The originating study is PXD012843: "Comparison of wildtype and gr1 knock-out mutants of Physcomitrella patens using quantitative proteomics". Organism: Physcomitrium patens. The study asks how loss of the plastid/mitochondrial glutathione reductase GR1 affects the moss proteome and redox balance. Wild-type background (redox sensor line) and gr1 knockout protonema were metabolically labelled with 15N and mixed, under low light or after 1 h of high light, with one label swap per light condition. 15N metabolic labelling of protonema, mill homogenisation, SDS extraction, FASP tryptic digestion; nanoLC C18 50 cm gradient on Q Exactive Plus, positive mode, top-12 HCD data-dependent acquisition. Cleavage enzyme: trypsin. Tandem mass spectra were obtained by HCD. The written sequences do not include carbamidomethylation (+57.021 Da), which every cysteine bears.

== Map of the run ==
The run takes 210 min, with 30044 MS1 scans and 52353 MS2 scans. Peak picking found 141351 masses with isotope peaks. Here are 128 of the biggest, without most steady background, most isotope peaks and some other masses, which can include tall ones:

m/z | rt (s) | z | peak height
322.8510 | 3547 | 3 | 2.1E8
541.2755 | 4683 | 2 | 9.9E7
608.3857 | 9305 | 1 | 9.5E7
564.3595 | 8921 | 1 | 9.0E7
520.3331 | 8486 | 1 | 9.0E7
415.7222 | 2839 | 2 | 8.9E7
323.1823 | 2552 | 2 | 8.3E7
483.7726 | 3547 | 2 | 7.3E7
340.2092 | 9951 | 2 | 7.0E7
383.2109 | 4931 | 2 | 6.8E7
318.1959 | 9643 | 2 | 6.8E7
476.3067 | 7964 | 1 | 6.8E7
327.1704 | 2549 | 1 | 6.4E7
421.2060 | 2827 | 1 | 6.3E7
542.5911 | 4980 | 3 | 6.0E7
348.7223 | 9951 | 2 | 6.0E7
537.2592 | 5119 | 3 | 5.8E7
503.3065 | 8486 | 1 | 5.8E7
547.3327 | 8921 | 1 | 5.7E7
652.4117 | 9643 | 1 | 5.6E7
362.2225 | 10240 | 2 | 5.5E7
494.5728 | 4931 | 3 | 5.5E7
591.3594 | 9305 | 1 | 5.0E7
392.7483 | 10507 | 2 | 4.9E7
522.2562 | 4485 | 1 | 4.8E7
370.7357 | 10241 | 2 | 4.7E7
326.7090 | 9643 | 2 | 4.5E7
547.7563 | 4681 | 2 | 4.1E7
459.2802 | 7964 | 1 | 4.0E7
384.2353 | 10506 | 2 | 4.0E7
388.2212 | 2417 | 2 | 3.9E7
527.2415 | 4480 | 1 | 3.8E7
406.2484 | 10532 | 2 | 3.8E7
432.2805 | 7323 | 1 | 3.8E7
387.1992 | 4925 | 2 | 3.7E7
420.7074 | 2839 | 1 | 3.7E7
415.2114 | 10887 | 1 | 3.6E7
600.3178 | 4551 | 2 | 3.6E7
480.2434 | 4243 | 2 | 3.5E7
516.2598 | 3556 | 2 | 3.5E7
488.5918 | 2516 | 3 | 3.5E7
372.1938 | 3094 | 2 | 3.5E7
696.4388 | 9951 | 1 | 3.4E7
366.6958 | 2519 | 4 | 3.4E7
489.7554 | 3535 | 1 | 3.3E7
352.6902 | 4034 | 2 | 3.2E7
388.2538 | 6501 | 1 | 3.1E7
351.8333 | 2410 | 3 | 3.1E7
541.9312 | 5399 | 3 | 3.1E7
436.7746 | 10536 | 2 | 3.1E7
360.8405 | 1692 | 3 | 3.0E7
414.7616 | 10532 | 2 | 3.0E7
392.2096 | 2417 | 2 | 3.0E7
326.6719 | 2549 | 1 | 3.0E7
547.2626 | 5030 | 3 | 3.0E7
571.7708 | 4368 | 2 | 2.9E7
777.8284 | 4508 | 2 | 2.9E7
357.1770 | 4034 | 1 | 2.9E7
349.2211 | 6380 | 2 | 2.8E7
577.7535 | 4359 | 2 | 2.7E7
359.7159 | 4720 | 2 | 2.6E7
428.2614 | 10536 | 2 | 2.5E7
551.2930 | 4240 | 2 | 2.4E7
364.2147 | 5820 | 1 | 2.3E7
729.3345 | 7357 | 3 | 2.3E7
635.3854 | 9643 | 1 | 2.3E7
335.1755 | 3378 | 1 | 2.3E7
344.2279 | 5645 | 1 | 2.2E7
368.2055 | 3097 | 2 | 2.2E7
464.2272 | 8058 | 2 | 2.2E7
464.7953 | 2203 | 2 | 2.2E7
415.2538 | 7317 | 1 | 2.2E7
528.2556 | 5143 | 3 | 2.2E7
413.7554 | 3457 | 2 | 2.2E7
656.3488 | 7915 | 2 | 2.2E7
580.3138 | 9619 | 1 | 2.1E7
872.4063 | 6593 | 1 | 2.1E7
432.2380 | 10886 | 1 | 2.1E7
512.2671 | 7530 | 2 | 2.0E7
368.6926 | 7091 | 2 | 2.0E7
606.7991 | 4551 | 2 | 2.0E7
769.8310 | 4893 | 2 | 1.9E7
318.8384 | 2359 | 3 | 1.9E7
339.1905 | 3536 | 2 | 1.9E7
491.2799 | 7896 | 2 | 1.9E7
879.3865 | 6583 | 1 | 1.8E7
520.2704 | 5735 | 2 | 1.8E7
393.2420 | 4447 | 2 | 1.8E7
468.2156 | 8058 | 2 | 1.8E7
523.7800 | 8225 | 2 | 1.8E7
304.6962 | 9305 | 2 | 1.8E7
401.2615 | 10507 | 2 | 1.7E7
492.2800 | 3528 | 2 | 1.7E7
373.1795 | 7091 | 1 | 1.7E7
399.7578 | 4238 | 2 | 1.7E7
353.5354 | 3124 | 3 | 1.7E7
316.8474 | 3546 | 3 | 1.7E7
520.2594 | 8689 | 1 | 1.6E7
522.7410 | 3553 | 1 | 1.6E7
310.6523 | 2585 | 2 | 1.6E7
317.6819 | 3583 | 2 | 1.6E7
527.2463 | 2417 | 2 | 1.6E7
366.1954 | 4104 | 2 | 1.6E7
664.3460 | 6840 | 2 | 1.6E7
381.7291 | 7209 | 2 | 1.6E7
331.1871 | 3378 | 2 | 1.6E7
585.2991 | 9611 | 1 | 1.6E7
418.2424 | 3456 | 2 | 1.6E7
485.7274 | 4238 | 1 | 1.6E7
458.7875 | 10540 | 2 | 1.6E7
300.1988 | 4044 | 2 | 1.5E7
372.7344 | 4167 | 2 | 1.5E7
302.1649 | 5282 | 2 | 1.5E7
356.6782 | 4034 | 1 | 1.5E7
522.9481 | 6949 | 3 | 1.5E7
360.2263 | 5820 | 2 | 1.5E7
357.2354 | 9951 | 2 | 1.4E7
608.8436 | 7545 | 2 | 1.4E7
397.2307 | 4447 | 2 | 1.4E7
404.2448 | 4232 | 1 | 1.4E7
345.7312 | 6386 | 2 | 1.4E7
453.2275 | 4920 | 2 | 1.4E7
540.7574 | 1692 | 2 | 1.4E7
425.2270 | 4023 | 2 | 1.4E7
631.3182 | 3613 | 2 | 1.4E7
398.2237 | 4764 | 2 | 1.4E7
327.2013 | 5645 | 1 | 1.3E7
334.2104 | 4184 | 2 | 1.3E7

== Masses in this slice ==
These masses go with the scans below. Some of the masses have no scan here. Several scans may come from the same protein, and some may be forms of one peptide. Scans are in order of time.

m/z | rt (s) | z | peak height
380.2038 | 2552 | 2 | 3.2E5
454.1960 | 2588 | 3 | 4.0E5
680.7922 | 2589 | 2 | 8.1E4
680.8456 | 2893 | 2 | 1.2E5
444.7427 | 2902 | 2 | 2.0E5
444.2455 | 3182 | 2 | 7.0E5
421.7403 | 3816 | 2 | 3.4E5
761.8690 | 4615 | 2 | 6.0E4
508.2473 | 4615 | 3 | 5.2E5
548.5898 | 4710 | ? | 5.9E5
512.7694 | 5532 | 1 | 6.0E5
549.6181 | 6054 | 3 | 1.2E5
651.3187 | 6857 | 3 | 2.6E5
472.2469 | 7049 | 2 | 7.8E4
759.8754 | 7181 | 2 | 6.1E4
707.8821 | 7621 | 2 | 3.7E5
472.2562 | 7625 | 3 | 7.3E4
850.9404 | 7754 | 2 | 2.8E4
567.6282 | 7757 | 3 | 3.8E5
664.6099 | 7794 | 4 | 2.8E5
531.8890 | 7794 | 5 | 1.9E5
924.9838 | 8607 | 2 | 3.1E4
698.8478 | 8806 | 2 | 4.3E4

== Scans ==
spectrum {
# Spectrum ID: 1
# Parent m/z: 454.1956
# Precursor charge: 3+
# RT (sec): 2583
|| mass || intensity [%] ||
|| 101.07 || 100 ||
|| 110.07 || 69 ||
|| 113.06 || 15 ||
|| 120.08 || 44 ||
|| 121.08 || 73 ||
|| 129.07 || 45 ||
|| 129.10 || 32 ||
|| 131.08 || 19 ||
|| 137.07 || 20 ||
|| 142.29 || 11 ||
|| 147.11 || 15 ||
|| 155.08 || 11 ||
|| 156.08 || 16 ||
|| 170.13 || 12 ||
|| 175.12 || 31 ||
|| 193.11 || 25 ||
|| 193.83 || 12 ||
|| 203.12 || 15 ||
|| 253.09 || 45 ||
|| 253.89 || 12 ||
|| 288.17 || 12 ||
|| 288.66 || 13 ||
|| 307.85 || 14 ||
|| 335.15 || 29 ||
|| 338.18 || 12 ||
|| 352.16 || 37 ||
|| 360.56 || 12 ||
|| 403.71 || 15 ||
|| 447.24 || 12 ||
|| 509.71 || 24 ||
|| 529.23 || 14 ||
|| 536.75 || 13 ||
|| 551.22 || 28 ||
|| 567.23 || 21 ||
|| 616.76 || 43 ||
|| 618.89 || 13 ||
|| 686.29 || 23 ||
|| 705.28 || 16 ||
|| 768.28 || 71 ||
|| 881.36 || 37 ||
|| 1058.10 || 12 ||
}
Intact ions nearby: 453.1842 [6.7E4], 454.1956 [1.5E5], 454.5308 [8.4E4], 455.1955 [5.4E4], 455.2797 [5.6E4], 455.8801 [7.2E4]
First choice: GAVDHIGCSECR
Chance of being right: 0.99
From: Uncharacterized protein (LOC112287634, A0A2K1JZF7)
Matched peaks:
a2 101.07
imm. H 110.07
b2 129.07
y1 175.12
internal DH 253.09
y2 335.15
internal VDH 352.16
y8²⁺ 509.71
y4 551.22
y9²⁺ 567.23
y10²⁺ 616.76
y6 768.28
y7 881.36

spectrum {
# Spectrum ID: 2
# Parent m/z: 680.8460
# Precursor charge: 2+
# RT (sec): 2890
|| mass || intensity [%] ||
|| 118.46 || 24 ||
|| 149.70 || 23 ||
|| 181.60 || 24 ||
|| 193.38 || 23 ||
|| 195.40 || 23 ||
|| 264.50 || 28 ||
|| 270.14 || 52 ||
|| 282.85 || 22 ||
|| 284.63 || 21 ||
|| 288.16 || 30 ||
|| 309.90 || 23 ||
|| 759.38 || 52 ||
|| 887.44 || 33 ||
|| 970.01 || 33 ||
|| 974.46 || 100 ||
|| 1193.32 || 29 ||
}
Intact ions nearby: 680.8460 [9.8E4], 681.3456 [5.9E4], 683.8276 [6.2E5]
First choice: SSLVSQGSGSQPAR
Chance of being right: 0.90
From: 2-phosphoglycerate kinase (LOC112294886, A9SQR4)
Matched peaks:
b3-H2O 270.14
b3 288.16
y8 759.38
y9 887.44
y10 974.46

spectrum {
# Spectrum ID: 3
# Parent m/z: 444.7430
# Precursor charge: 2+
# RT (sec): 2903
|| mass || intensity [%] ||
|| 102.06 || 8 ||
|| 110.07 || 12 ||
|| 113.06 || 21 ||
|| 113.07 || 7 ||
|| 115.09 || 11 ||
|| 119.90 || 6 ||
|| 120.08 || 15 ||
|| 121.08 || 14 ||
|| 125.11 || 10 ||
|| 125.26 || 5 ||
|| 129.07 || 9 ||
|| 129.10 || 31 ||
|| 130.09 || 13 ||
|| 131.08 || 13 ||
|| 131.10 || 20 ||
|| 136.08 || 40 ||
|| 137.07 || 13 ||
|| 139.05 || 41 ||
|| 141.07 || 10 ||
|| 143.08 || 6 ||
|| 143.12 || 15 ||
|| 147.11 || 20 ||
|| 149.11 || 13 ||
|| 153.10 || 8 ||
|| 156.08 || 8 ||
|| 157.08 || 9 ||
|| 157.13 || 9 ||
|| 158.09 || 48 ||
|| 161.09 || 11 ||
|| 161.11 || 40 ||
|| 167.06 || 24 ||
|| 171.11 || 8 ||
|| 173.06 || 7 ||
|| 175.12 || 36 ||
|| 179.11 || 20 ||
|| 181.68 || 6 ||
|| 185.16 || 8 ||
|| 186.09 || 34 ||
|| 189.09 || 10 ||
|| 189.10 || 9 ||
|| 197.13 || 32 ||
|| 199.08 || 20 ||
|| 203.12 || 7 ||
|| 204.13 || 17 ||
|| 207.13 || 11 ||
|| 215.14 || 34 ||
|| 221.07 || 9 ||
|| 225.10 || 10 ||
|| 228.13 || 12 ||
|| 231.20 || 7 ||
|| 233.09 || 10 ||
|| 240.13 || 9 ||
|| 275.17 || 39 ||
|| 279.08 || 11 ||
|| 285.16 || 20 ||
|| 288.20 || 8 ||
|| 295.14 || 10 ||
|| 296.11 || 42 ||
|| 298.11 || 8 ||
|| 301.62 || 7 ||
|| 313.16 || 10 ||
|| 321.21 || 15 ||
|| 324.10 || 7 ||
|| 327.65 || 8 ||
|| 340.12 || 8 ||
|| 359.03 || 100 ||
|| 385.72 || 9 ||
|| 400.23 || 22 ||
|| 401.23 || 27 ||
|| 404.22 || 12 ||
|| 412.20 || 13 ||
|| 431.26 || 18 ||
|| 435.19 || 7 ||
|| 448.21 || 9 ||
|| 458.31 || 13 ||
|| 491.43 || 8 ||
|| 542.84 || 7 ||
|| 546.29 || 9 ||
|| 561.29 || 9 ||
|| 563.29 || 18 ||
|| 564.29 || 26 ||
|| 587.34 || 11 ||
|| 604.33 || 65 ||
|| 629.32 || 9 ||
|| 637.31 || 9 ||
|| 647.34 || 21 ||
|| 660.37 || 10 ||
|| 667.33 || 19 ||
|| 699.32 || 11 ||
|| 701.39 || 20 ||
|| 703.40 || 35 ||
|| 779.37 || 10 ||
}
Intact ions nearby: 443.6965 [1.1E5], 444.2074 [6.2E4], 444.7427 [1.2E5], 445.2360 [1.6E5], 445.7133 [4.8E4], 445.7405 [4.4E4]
First choice: NAVSLEGAK
Chance of being right: 0.95
From: Phosphoribulokinase (LOC112295939, A0A2K1IYD5)
Matched peaks:
imm. E 102.06
y1-H2O 129.10
y1-NH3 130.09
y1 147.11
a2 158.09
b2 186.09
y3 275.17
b3 285.16
y4 404.22
y6 604.33
y7 703.40

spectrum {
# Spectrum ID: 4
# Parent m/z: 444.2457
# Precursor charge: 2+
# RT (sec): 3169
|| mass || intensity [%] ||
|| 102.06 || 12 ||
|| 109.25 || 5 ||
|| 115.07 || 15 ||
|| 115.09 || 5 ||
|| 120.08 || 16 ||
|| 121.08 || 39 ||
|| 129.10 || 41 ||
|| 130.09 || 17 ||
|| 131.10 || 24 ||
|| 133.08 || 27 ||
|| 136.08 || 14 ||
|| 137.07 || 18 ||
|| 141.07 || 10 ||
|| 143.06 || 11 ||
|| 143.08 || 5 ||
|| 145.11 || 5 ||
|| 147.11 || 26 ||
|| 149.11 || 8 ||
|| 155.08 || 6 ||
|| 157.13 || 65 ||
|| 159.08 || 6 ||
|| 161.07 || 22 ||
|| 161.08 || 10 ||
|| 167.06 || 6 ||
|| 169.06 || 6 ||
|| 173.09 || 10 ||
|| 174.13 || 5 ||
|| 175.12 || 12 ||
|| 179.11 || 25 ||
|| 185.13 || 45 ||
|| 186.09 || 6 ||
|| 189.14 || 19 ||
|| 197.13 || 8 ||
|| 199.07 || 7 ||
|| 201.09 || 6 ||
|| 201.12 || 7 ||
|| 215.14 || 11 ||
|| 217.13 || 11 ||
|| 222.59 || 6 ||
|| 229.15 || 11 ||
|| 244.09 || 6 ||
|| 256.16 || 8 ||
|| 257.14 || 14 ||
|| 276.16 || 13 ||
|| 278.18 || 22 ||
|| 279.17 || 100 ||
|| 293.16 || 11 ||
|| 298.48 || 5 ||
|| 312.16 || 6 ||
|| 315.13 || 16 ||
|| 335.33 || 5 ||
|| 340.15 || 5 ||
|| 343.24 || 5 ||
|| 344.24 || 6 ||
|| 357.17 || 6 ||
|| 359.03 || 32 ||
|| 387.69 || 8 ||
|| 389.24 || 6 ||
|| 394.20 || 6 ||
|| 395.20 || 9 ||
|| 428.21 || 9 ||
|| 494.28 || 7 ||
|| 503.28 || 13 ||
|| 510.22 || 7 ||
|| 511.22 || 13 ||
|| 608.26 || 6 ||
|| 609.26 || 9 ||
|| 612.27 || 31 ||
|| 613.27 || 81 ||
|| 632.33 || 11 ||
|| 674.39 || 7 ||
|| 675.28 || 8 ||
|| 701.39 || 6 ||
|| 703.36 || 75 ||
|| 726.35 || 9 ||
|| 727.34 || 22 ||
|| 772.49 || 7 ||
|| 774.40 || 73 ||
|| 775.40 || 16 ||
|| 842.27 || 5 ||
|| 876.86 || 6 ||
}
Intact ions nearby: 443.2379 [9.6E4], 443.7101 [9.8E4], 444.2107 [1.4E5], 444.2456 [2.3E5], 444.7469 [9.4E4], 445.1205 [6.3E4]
First choice: LAAENLEK
Chance of being right: 0.99
From: Uncharacterized protein (PHYPA_022613, A0A2K1IZL5)
Matched peaks:
imm. E 102.06
y1-H2O 129.10
y1-NH3 130.09
y1 147.11
a2 157.13
b2 185.13
b3 256.16
y2 276.16
internal AEN 315.13
internal ENL 357.17
y3 389.24
internal AENL 428.21
y4 503.28
y5 632.33
y6 703.36
y7 774.40

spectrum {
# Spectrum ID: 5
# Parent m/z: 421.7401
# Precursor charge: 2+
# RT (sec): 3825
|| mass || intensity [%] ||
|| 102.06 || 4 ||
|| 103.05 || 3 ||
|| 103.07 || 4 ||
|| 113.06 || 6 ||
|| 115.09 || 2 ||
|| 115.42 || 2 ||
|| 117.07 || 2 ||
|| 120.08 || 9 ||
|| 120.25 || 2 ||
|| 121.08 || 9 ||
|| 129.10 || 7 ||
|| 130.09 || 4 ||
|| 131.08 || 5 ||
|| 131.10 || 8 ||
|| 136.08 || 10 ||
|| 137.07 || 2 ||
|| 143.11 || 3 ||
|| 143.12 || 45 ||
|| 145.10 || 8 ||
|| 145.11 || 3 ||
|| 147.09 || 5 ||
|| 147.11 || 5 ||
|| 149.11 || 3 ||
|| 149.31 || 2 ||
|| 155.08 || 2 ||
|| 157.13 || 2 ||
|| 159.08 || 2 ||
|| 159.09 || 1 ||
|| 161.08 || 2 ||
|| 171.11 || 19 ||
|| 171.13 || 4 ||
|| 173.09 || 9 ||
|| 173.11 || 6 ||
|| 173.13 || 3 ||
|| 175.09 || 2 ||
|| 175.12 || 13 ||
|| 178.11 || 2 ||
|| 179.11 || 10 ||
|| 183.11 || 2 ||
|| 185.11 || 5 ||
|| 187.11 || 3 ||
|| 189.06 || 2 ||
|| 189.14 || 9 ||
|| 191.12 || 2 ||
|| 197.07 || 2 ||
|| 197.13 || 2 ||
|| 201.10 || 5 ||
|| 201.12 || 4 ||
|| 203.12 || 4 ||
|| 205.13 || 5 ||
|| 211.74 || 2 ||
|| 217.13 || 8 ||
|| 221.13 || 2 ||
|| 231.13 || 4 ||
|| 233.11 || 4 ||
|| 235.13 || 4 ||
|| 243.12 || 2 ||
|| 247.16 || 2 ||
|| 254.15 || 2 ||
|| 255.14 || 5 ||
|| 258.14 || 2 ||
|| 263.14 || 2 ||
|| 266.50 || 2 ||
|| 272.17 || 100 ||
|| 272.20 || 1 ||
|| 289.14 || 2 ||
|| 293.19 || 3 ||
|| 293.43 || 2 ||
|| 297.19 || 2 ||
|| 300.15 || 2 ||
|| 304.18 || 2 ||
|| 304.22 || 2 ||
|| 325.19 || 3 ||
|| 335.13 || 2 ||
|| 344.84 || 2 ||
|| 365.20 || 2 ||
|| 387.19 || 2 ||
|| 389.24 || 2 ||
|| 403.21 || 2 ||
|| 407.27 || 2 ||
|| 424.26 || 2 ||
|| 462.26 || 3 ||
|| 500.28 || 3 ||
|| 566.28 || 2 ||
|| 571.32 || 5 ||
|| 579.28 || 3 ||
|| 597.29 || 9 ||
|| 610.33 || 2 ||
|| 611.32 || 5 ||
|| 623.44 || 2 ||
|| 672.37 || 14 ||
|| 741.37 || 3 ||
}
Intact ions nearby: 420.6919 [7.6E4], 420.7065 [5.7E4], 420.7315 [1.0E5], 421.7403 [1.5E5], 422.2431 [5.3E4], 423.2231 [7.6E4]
First choice: AVTALDPR
Chance of being right: 0.98
From: Phosphoribulokinase (LOC112295939, A0A2K1IYD5)
Matched peaks:
a2 143.12
internal TA-CO 145.10
internal TA-H2O 155.08
b2 171.11
internal TA 173.09
internal VT-CO 173.13
y1 175.12
internal VT-H2O 183.11
internal VT 201.12
b3-H2O 254.15
y2-NH3 255.14
y2 272.17
internal ALD 300.15
b4-H2O 325.19
y3 387.19
y4 500.28
b6 571.32
y6 672.37

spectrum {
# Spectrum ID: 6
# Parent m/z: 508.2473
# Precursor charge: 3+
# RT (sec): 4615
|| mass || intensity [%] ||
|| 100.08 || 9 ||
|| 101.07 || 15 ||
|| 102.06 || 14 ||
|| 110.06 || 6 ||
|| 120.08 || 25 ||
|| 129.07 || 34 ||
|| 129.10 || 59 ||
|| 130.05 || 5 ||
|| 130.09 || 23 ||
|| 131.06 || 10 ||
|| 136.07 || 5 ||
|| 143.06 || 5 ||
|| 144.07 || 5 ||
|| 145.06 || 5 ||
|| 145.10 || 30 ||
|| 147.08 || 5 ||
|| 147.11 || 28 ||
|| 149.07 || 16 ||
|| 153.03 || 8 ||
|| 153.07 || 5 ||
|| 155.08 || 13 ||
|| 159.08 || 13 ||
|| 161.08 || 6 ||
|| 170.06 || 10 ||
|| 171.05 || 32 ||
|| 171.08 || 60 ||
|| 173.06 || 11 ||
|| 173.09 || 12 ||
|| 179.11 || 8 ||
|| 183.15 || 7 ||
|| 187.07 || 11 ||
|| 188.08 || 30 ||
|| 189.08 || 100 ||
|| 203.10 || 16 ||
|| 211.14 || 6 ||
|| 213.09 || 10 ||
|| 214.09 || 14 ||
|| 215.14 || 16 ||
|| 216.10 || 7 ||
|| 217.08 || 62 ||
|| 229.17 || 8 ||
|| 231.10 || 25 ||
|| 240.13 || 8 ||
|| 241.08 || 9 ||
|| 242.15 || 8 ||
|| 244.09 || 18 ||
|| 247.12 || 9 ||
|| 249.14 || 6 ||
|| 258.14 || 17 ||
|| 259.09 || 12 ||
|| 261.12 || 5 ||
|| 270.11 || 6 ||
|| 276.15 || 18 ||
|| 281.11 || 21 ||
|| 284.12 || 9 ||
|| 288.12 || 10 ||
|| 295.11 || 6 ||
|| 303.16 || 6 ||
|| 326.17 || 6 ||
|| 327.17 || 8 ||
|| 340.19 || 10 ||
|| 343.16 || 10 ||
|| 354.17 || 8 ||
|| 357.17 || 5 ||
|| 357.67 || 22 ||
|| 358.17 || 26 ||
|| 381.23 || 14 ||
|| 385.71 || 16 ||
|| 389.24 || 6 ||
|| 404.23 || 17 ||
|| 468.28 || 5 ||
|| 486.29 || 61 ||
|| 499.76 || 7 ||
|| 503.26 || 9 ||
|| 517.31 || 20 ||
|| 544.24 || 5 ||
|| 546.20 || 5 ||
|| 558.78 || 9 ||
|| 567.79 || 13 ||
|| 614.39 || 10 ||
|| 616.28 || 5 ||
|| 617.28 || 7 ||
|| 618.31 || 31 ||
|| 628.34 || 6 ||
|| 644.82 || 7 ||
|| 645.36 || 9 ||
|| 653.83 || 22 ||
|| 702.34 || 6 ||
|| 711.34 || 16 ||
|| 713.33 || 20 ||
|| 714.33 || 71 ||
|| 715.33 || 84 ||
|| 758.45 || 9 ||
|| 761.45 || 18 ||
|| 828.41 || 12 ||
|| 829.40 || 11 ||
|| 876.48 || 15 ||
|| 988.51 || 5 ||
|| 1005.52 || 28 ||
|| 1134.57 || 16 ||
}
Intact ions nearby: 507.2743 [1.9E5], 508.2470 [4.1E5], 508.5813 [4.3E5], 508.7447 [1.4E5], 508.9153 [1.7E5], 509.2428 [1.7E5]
First choice: TDATEEDFKPIEK
Chance of being right: 0.99
From: 30S ribosomal protein S20, chloroplastic (LOC112276867, A0A2K1IH53)
Matched peaks:
imm. E 102.06
imm. F 120.08
y1-H2O 129.10
y1-NH3 130.09
y1 147.11
b2 217.08
y2-H2O 258.14
b3-H2O 270.11
y2 276.15
b3 288.12
internal PIE 340.19
y6²⁺ 381.23
y3 389.24
y4-H2O 468.28
y4 486.29
y8²⁺ 503.26
y9-H2O²⁺ 558.78
y9²⁺ 567.79
y5 614.39
y10²⁺ 618.31
y11-H2O²⁺ 644.82
y11²⁺ 653.83
y12-H2O²⁺ 702.34
y12²⁺ 711.34
y6 761.45
y7 876.48
y8 1005.52
y9 1134.57

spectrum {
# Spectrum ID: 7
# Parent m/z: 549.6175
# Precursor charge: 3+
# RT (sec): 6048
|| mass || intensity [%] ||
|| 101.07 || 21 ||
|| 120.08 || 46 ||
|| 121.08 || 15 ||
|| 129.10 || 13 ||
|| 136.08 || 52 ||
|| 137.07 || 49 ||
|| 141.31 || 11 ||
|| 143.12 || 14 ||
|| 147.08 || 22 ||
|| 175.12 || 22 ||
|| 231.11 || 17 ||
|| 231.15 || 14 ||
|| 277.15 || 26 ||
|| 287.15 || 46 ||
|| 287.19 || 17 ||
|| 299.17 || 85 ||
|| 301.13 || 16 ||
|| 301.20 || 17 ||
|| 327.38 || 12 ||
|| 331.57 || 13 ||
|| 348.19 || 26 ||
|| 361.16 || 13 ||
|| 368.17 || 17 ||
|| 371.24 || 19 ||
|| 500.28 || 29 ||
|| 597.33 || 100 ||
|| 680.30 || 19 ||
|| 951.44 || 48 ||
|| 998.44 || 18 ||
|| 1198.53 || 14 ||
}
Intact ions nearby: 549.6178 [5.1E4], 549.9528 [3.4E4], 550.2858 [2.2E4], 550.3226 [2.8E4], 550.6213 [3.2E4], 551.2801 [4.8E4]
First choice: KLSQDYTDVPEVPR
Chance of being right: 0.90
From: Mitochondrial pyruvate carrier (PHYPA_029630, A9SKH0)
Matched peaks:
imm. Q 101.07
imm. Y 136.08
y1 175.12
y5²⁺ 299.17
y3 371.24
y4 500.28
y5 597.33
b8 951.44

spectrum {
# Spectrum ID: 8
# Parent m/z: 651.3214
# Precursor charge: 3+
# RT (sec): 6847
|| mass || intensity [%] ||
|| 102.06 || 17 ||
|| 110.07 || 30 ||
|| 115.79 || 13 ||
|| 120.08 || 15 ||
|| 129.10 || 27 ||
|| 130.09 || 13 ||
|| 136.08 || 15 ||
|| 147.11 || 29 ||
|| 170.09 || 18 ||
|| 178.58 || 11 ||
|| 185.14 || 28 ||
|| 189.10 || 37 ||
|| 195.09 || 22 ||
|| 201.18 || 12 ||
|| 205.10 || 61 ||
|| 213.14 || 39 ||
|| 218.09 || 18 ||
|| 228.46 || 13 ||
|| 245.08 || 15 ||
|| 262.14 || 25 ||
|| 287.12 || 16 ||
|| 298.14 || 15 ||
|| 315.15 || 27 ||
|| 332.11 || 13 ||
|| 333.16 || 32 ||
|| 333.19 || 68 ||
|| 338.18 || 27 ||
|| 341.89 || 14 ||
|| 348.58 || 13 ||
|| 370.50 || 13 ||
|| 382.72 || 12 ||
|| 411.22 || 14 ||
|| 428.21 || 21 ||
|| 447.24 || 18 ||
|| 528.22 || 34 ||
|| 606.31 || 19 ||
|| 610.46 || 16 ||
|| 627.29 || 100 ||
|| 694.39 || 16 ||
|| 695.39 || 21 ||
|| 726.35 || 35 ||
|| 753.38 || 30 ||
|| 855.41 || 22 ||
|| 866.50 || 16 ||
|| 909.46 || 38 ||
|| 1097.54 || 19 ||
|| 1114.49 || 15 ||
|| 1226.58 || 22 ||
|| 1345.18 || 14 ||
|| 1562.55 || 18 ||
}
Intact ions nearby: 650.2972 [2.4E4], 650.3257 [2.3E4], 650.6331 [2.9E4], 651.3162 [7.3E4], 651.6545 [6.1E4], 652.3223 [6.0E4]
First choice: HGADFVVESTGVFTDKDK
Chance of being right: 0.99
From: Glyceraldehyde-3-phosphate dehydrogenase, cytosolic (GAPC, P34923)
Matched peaks:
imm. E 102.06
imm. H 110.07
imm. F 120.08
y1-H2O 129.10
y1-NH3 130.09
y1 147.11
b2 195.09
y2 262.14
b8²⁺ 428.21
b5 528.22
y5 606.31
b6 627.29
b7 726.35
y6 753.38
b8 855.41
y8 909.46
y10 1097.54
y11 1226.58

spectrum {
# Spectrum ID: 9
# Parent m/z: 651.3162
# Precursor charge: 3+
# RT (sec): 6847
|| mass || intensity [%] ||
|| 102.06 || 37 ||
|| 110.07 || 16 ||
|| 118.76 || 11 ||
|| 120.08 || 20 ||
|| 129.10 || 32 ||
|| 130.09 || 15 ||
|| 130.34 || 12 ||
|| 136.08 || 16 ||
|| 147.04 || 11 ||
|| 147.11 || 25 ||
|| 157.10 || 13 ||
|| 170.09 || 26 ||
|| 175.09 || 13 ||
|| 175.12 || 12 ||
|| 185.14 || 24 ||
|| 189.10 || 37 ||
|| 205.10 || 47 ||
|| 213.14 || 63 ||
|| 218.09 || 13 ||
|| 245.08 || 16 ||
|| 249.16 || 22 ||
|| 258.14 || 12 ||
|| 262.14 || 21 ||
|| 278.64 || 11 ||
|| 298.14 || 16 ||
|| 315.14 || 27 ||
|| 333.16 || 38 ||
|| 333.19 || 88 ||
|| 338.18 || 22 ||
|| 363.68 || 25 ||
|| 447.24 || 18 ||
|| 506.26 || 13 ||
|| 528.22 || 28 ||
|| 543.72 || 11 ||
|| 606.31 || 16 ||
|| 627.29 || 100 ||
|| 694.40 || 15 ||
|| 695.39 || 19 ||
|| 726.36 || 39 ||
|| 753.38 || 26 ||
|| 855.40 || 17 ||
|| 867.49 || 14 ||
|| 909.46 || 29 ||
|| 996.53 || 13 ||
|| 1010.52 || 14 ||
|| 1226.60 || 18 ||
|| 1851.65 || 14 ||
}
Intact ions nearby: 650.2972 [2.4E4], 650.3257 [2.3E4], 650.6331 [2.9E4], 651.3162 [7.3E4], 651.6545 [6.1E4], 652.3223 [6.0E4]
The same precursor as scan 8 and at about the same time. Shared peaks include scan 8's b7, b8, y1, y2, y5, y6, y8 and y11.
First choice: HGADFVVESTGVFTDKDK
Chance of being right: 0.99
From: Glyceraldehyde-3-phosphate dehydrogenase, cytosolic (GAPC, P34923)
Matched peaks:
imm. E 102.06
imm. H 110.07
imm. F 120.08
y1-H2O 129.10
y1-NH3 130.09
y1 147.11
internal TGV 258.14
y2 262.14
b7²⁺ 363.68
b5 528.22
y5 606.31
b6 627.29
b7 726.36
y6 753.38
b8 855.40
y8 909.46
y9 1010.52
y11 1226.60

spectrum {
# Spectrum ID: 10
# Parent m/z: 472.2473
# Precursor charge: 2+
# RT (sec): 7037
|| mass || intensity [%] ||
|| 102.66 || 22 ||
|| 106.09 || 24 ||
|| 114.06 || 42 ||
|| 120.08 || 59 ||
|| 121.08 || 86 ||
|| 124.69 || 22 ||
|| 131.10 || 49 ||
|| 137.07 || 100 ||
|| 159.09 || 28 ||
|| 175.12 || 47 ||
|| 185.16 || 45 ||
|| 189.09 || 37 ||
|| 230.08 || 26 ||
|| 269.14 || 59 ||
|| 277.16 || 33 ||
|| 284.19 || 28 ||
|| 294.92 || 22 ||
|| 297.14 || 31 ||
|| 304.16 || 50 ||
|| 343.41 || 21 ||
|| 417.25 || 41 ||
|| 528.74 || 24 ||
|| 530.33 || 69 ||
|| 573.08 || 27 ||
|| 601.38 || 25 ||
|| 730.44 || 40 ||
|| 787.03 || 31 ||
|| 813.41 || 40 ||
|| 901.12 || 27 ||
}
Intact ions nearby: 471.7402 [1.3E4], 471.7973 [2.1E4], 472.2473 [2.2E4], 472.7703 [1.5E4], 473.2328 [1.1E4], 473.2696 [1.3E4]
First choice: (+42.01)-ADNALLER
Chance of being right: 0.99
From: Diacylglycerol kinase (LOC112280205, A0A2K1KTW9)
Matched peaks:
b1 114.06
y1 175.12
y2 304.16
y3 417.25
y4 530.33
y7-NH3 813.41

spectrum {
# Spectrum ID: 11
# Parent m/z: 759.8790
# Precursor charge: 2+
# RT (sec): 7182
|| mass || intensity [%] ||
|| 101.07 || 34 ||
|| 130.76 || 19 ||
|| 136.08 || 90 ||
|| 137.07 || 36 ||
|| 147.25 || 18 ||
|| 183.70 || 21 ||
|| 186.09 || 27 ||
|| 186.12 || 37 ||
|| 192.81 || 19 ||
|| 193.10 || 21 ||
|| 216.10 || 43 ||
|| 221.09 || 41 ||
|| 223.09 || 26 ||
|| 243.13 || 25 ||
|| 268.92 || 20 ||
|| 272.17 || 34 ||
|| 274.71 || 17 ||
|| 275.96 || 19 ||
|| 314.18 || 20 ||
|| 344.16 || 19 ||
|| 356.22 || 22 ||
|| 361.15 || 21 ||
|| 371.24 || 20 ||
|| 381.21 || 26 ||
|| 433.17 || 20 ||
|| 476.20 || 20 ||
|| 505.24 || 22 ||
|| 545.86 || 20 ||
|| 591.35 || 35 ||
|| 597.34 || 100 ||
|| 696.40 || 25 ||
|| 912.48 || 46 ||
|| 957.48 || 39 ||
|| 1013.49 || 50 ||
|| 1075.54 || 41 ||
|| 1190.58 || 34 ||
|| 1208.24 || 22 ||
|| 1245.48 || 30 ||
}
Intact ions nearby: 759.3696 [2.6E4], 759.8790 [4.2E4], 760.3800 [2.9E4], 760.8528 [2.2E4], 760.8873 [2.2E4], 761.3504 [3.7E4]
First choice: LSQDYTDVPEVPR
Chance of being right: 0.99
From: Mitochondrial pyruvate carrier (PHYPA_029630, A9SKH0)
Matched peaks:
imm. Q 101.07
imm. Y 136.08
y2 272.17
y3 371.24
y5 597.34
y6 696.40
y8 912.48
y9 1075.54
y10 1190.58

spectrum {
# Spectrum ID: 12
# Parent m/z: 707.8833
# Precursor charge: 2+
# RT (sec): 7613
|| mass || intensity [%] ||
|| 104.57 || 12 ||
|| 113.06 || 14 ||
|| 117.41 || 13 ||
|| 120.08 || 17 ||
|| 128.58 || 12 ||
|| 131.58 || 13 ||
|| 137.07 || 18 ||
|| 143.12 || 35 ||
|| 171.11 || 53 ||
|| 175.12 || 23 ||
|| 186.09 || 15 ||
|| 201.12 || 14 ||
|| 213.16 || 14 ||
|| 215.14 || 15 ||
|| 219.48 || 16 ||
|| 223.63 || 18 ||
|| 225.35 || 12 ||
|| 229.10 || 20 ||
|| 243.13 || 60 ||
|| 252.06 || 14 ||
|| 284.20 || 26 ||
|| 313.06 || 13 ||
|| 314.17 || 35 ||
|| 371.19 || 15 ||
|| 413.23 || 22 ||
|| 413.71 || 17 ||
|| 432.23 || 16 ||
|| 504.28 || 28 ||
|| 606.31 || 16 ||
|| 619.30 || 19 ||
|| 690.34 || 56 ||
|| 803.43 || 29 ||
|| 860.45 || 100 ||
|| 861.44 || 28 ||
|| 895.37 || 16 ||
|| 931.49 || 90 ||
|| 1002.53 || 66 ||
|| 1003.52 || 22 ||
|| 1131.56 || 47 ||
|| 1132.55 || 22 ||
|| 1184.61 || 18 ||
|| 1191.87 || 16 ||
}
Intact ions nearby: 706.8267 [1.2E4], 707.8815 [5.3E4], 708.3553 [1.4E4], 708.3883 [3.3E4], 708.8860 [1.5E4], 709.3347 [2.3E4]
First choice: AVIEAAGLADTVER
Chance of being right: 0.99
From: FAS1 domain-containing protein (LOC112295742, A0A2K1IWT1)
Matched peaks:
a2 143.12
b2 171.11
y1 175.12
internal TV 201.12
internal VI 213.16
internal IE-CO 215.14
internal IE 243.13
b3 284.20
internal IEA 314.17
b4 413.23
y4 504.28
y5 619.30
y6 690.34
y7 803.43
y8 860.45
y9 931.49
y10 1002.53
y11 1131.56

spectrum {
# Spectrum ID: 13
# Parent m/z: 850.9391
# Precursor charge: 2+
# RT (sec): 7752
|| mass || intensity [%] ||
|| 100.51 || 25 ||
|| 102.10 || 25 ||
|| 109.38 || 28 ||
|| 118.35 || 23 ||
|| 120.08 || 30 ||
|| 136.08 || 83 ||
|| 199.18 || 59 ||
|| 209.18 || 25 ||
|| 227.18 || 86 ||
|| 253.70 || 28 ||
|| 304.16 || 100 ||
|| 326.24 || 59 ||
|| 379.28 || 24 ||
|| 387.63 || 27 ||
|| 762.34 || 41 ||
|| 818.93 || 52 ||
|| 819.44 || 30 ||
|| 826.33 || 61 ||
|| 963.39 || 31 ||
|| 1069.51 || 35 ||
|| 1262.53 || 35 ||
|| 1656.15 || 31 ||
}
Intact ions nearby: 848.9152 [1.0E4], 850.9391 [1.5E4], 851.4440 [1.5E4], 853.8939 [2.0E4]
First choice: ILVIEGLHPM(+15.99)YDER
Chance of being right: 0.90
From: Phosphoribulokinase (LOC112295939, A0A2K1IYD5)
Matched peaks:
imm. Y 136.08
a2 199.18
b2 227.18
y2 304.16
b3 326.24
y6-CH4SO 762.34
p-CH4SO²⁺ 818.93
y6 826.33
y7 963.39
y10 1262.53

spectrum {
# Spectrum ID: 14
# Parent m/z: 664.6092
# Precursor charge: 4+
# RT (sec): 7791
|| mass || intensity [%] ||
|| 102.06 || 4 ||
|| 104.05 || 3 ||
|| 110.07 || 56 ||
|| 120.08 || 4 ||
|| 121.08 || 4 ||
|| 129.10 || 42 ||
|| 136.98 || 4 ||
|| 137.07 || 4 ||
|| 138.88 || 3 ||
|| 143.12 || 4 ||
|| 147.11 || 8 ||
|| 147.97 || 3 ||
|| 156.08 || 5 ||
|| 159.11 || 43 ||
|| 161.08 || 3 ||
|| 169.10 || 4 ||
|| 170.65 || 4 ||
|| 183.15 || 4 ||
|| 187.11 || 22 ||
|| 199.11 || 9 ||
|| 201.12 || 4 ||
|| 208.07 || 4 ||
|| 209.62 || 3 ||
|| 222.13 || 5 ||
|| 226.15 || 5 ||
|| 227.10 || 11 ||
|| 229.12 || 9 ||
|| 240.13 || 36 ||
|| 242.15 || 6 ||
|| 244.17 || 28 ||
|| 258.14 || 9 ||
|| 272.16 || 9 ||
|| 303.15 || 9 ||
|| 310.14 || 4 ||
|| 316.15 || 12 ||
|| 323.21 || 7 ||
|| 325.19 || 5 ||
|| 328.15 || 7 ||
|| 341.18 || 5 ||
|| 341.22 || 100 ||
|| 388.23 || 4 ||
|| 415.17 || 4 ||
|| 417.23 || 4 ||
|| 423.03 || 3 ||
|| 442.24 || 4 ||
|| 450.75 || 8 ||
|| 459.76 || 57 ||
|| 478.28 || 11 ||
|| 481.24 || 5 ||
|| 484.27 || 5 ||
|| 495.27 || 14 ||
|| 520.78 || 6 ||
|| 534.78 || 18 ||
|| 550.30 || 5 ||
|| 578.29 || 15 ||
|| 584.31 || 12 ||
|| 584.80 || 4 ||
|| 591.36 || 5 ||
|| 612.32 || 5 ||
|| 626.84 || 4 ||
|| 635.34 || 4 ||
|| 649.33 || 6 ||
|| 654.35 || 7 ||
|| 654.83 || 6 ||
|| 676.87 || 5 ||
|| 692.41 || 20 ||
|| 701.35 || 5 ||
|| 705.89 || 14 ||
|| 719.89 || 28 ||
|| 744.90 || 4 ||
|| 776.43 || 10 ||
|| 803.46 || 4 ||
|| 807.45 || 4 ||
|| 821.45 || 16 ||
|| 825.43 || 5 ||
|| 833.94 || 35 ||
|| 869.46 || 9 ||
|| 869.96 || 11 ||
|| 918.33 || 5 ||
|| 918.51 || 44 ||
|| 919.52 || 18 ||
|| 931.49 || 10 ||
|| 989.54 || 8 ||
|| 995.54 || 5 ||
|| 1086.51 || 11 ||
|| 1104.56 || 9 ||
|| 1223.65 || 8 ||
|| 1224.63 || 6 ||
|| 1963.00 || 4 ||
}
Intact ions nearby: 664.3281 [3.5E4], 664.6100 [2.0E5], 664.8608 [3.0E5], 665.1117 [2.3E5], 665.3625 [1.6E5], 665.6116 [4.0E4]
First choice: SVEKPIYNHVTGLLDAPETIHPPK
Chance of being right: 0.99
From: Phosphoribulokinase (LOC112295939, A0A2K1IYD5)
Matched peaks:
imm. E 102.06
imm. H 110.07
y1-H2O 129.10
y1 147.11
a2 159.11
b2-H2O 169.10
b2 187.11
internal PE-CO 199.11
internal VT 201.12
y2-H2O 226.15
internal PE 227.10
internal VE 229.12
internal EK-H2O 240.13
y2 244.17
internal EK 258.14
internal TGL 272.16
internal PET-H2O 310.14
b3 316.15
y3-H2O 323.21
internal PET 328.15
y3 341.22
internal YNH 415.17
y8-H2O²⁺ 450.75
y8²⁺ 459.76
y4 478.28
internal ETIH 481.24
y9²⁺ 495.27
b9²⁺ 534.78
internal PETIH 578.29
b10²⁺ 584.31
y5 591.36
b17³⁺ 612.32
b12-NH3²⁺ 654.83
y6 692.41
b13²⁺ 719.89
y14²⁺ 744.90
b14²⁺ 776.43
y7 821.45
b15-NH3²⁺ 825.43
b15²⁺ 833.94
b16²⁺ 869.46
b16²⁺ isotope 869.96
y8 918.51
b8 931.49
y9 989.54
y10 1104.56

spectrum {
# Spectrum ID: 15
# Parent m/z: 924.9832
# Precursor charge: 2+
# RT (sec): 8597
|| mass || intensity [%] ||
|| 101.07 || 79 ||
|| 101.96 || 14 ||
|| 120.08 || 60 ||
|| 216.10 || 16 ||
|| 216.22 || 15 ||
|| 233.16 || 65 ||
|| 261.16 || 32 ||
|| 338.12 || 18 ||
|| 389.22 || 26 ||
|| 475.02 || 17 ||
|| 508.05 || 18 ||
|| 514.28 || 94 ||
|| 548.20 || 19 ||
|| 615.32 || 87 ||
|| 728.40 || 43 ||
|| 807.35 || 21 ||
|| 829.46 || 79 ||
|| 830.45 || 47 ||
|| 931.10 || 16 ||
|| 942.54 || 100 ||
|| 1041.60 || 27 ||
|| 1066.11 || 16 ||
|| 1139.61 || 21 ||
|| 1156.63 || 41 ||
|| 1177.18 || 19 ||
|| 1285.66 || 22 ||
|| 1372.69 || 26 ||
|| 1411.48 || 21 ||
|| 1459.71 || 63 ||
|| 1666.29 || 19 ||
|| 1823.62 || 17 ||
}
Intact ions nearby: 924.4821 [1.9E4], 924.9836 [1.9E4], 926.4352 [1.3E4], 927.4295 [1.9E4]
First choice: FLQSSEDVLTITGPQGR isolated at M+1
Chance of being right: 0.99
From: Eukaryotic translation initiation factor 3 subunit I (LOC112294554, A9SCC8)
Matched peaks:
imm. Q 101.07
imm. F 120.08
internal QS 216.10
a2 233.16
b2 261.16
b3 389.22
y5 514.28
y6 615.32
y7 728.40
b7 807.35
y8 829.46
y9 942.54
y10 1041.60
y11-NH3 1139.61
y11 1156.63
y12 1285.66
y13 1372.69
y14 1459.71

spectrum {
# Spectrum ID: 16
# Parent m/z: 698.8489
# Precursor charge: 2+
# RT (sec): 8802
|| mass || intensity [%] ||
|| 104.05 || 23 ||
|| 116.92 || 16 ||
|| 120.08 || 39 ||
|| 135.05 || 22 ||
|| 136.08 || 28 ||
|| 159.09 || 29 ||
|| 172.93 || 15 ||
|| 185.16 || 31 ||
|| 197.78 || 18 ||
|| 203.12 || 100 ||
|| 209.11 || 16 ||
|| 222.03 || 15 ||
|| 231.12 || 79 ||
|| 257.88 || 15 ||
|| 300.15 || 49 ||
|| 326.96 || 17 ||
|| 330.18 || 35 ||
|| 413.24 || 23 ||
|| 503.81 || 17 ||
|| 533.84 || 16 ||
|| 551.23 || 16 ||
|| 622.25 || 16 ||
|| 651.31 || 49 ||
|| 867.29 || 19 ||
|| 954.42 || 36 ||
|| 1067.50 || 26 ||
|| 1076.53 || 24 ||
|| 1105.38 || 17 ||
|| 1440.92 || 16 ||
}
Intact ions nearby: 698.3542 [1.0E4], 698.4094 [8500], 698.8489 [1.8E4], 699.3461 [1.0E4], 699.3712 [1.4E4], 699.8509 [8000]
First choice: MVVISTDPFMEK
Chance of being right: 0.90
From: Eukaryotic translation initiation factor 3 subunit I (LOC112294554, A9SCC8)
Matched peaks:
imm. M 104.05
imm. F 120.08
a2 203.12
b2 231.12
b3 330.18
y5 651.31
y8 954.42
y9 1067.50

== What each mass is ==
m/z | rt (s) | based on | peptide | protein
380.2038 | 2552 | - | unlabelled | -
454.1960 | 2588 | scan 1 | GAVDHIGCSECR | Uncharacterized protein (A0A2K1JZF7)
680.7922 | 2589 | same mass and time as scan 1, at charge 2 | GAVDHIGCSECR | Uncharacterized protein (A0A2K1JZF7)
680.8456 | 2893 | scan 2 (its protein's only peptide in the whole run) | SSLVSQGSGSQPAR | 2-phosphoglycerate kinase (A9SQR4) (rests on one peptide)
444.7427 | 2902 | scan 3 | NAVSLEGAK | Phosphoribulokinase (A0A2K1IYD5)
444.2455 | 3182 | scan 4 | LAAENLEK | Uncharacterized protein (A0A2K1IZL5)
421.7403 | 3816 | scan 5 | AVTALDPR | Phosphoribulokinase (A0A2K1IYD5)
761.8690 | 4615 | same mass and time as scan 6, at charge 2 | TDATEEDFKPIEK | 30S ribosomal protein S20, chloroplastic (A0A2K1IH53)
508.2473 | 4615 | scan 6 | TDATEEDFKPIEK | 30S ribosomal protein S20, chloroplastic (A0A2K1IH53)
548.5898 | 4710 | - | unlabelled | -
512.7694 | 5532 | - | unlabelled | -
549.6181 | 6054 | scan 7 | KLSQDYTDVPEVPR | Mitochondrial pyruvate carrier (A9SKH0)
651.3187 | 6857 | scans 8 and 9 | HGADFVVESTGVFTDKDK | GAPC
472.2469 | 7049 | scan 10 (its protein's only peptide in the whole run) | (+42.01)-ADNALLER | Diacylglycerol kinase (A0A2K1KTW9) (rests on one peptide)
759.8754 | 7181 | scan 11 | LSQDYTDVPEVPR | Mitochondrial pyruvate carrier (A9SKH0)
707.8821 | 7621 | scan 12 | AVIEAAGLADTVER | FAS1 domain-containing protein (A0A2K1IWT1)
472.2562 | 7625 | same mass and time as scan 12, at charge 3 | AVIEAAGLADTVER | FAS1 domain-containing protein (A0A2K1IWT1)
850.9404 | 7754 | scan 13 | ILVIEGLHPM(+15.99)YDER | Phosphoribulokinase (A0A2K1IYD5)
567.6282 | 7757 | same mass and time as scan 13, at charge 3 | ILVIEGLHPM(+15.99)YDER | Phosphoribulokinase (A0A2K1IYD5)
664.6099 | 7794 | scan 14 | SVEKPIYNHVTGLLDAPETIHPPK | Phosphoribulokinase (A0A2K1IYD5)
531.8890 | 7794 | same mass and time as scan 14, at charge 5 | SVEKPIYNHVTGLLDAPETIHPPK | Phosphoribulokinase (A0A2K1IYD5)
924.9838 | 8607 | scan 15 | FLQSSEDVLTITGPQGR isolated at M+1 | Eukaryotic translation initiation factor 3 subunit I (A9SCC8)
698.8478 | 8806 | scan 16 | MVVISTDPFMEK | Eukaryotic translation initiation factor 3 subunit I (A9SCC8)

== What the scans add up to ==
- Scans 3, 5, 13 and 14: 4 peptides of Phosphoribulokinase (LOC112295939, A0A2K1IYD5). These scans cover residues 145-152, 171-208 and 417-425 of its 426 residues.
- Scans 7 and 11: 2 peptides of Mitochondrial pyruvate carrier (PHYPA_029630, A9SKH0). These scans cover residues 91-104 of its 113 residues.
- Scans 15 and 16: 2 peptides of Eukaryotic translation initiation factor 3 subunit I (LOC112294554, A9SCC8). These scans cover residues 107-118 and 132-148 of its 326 residues.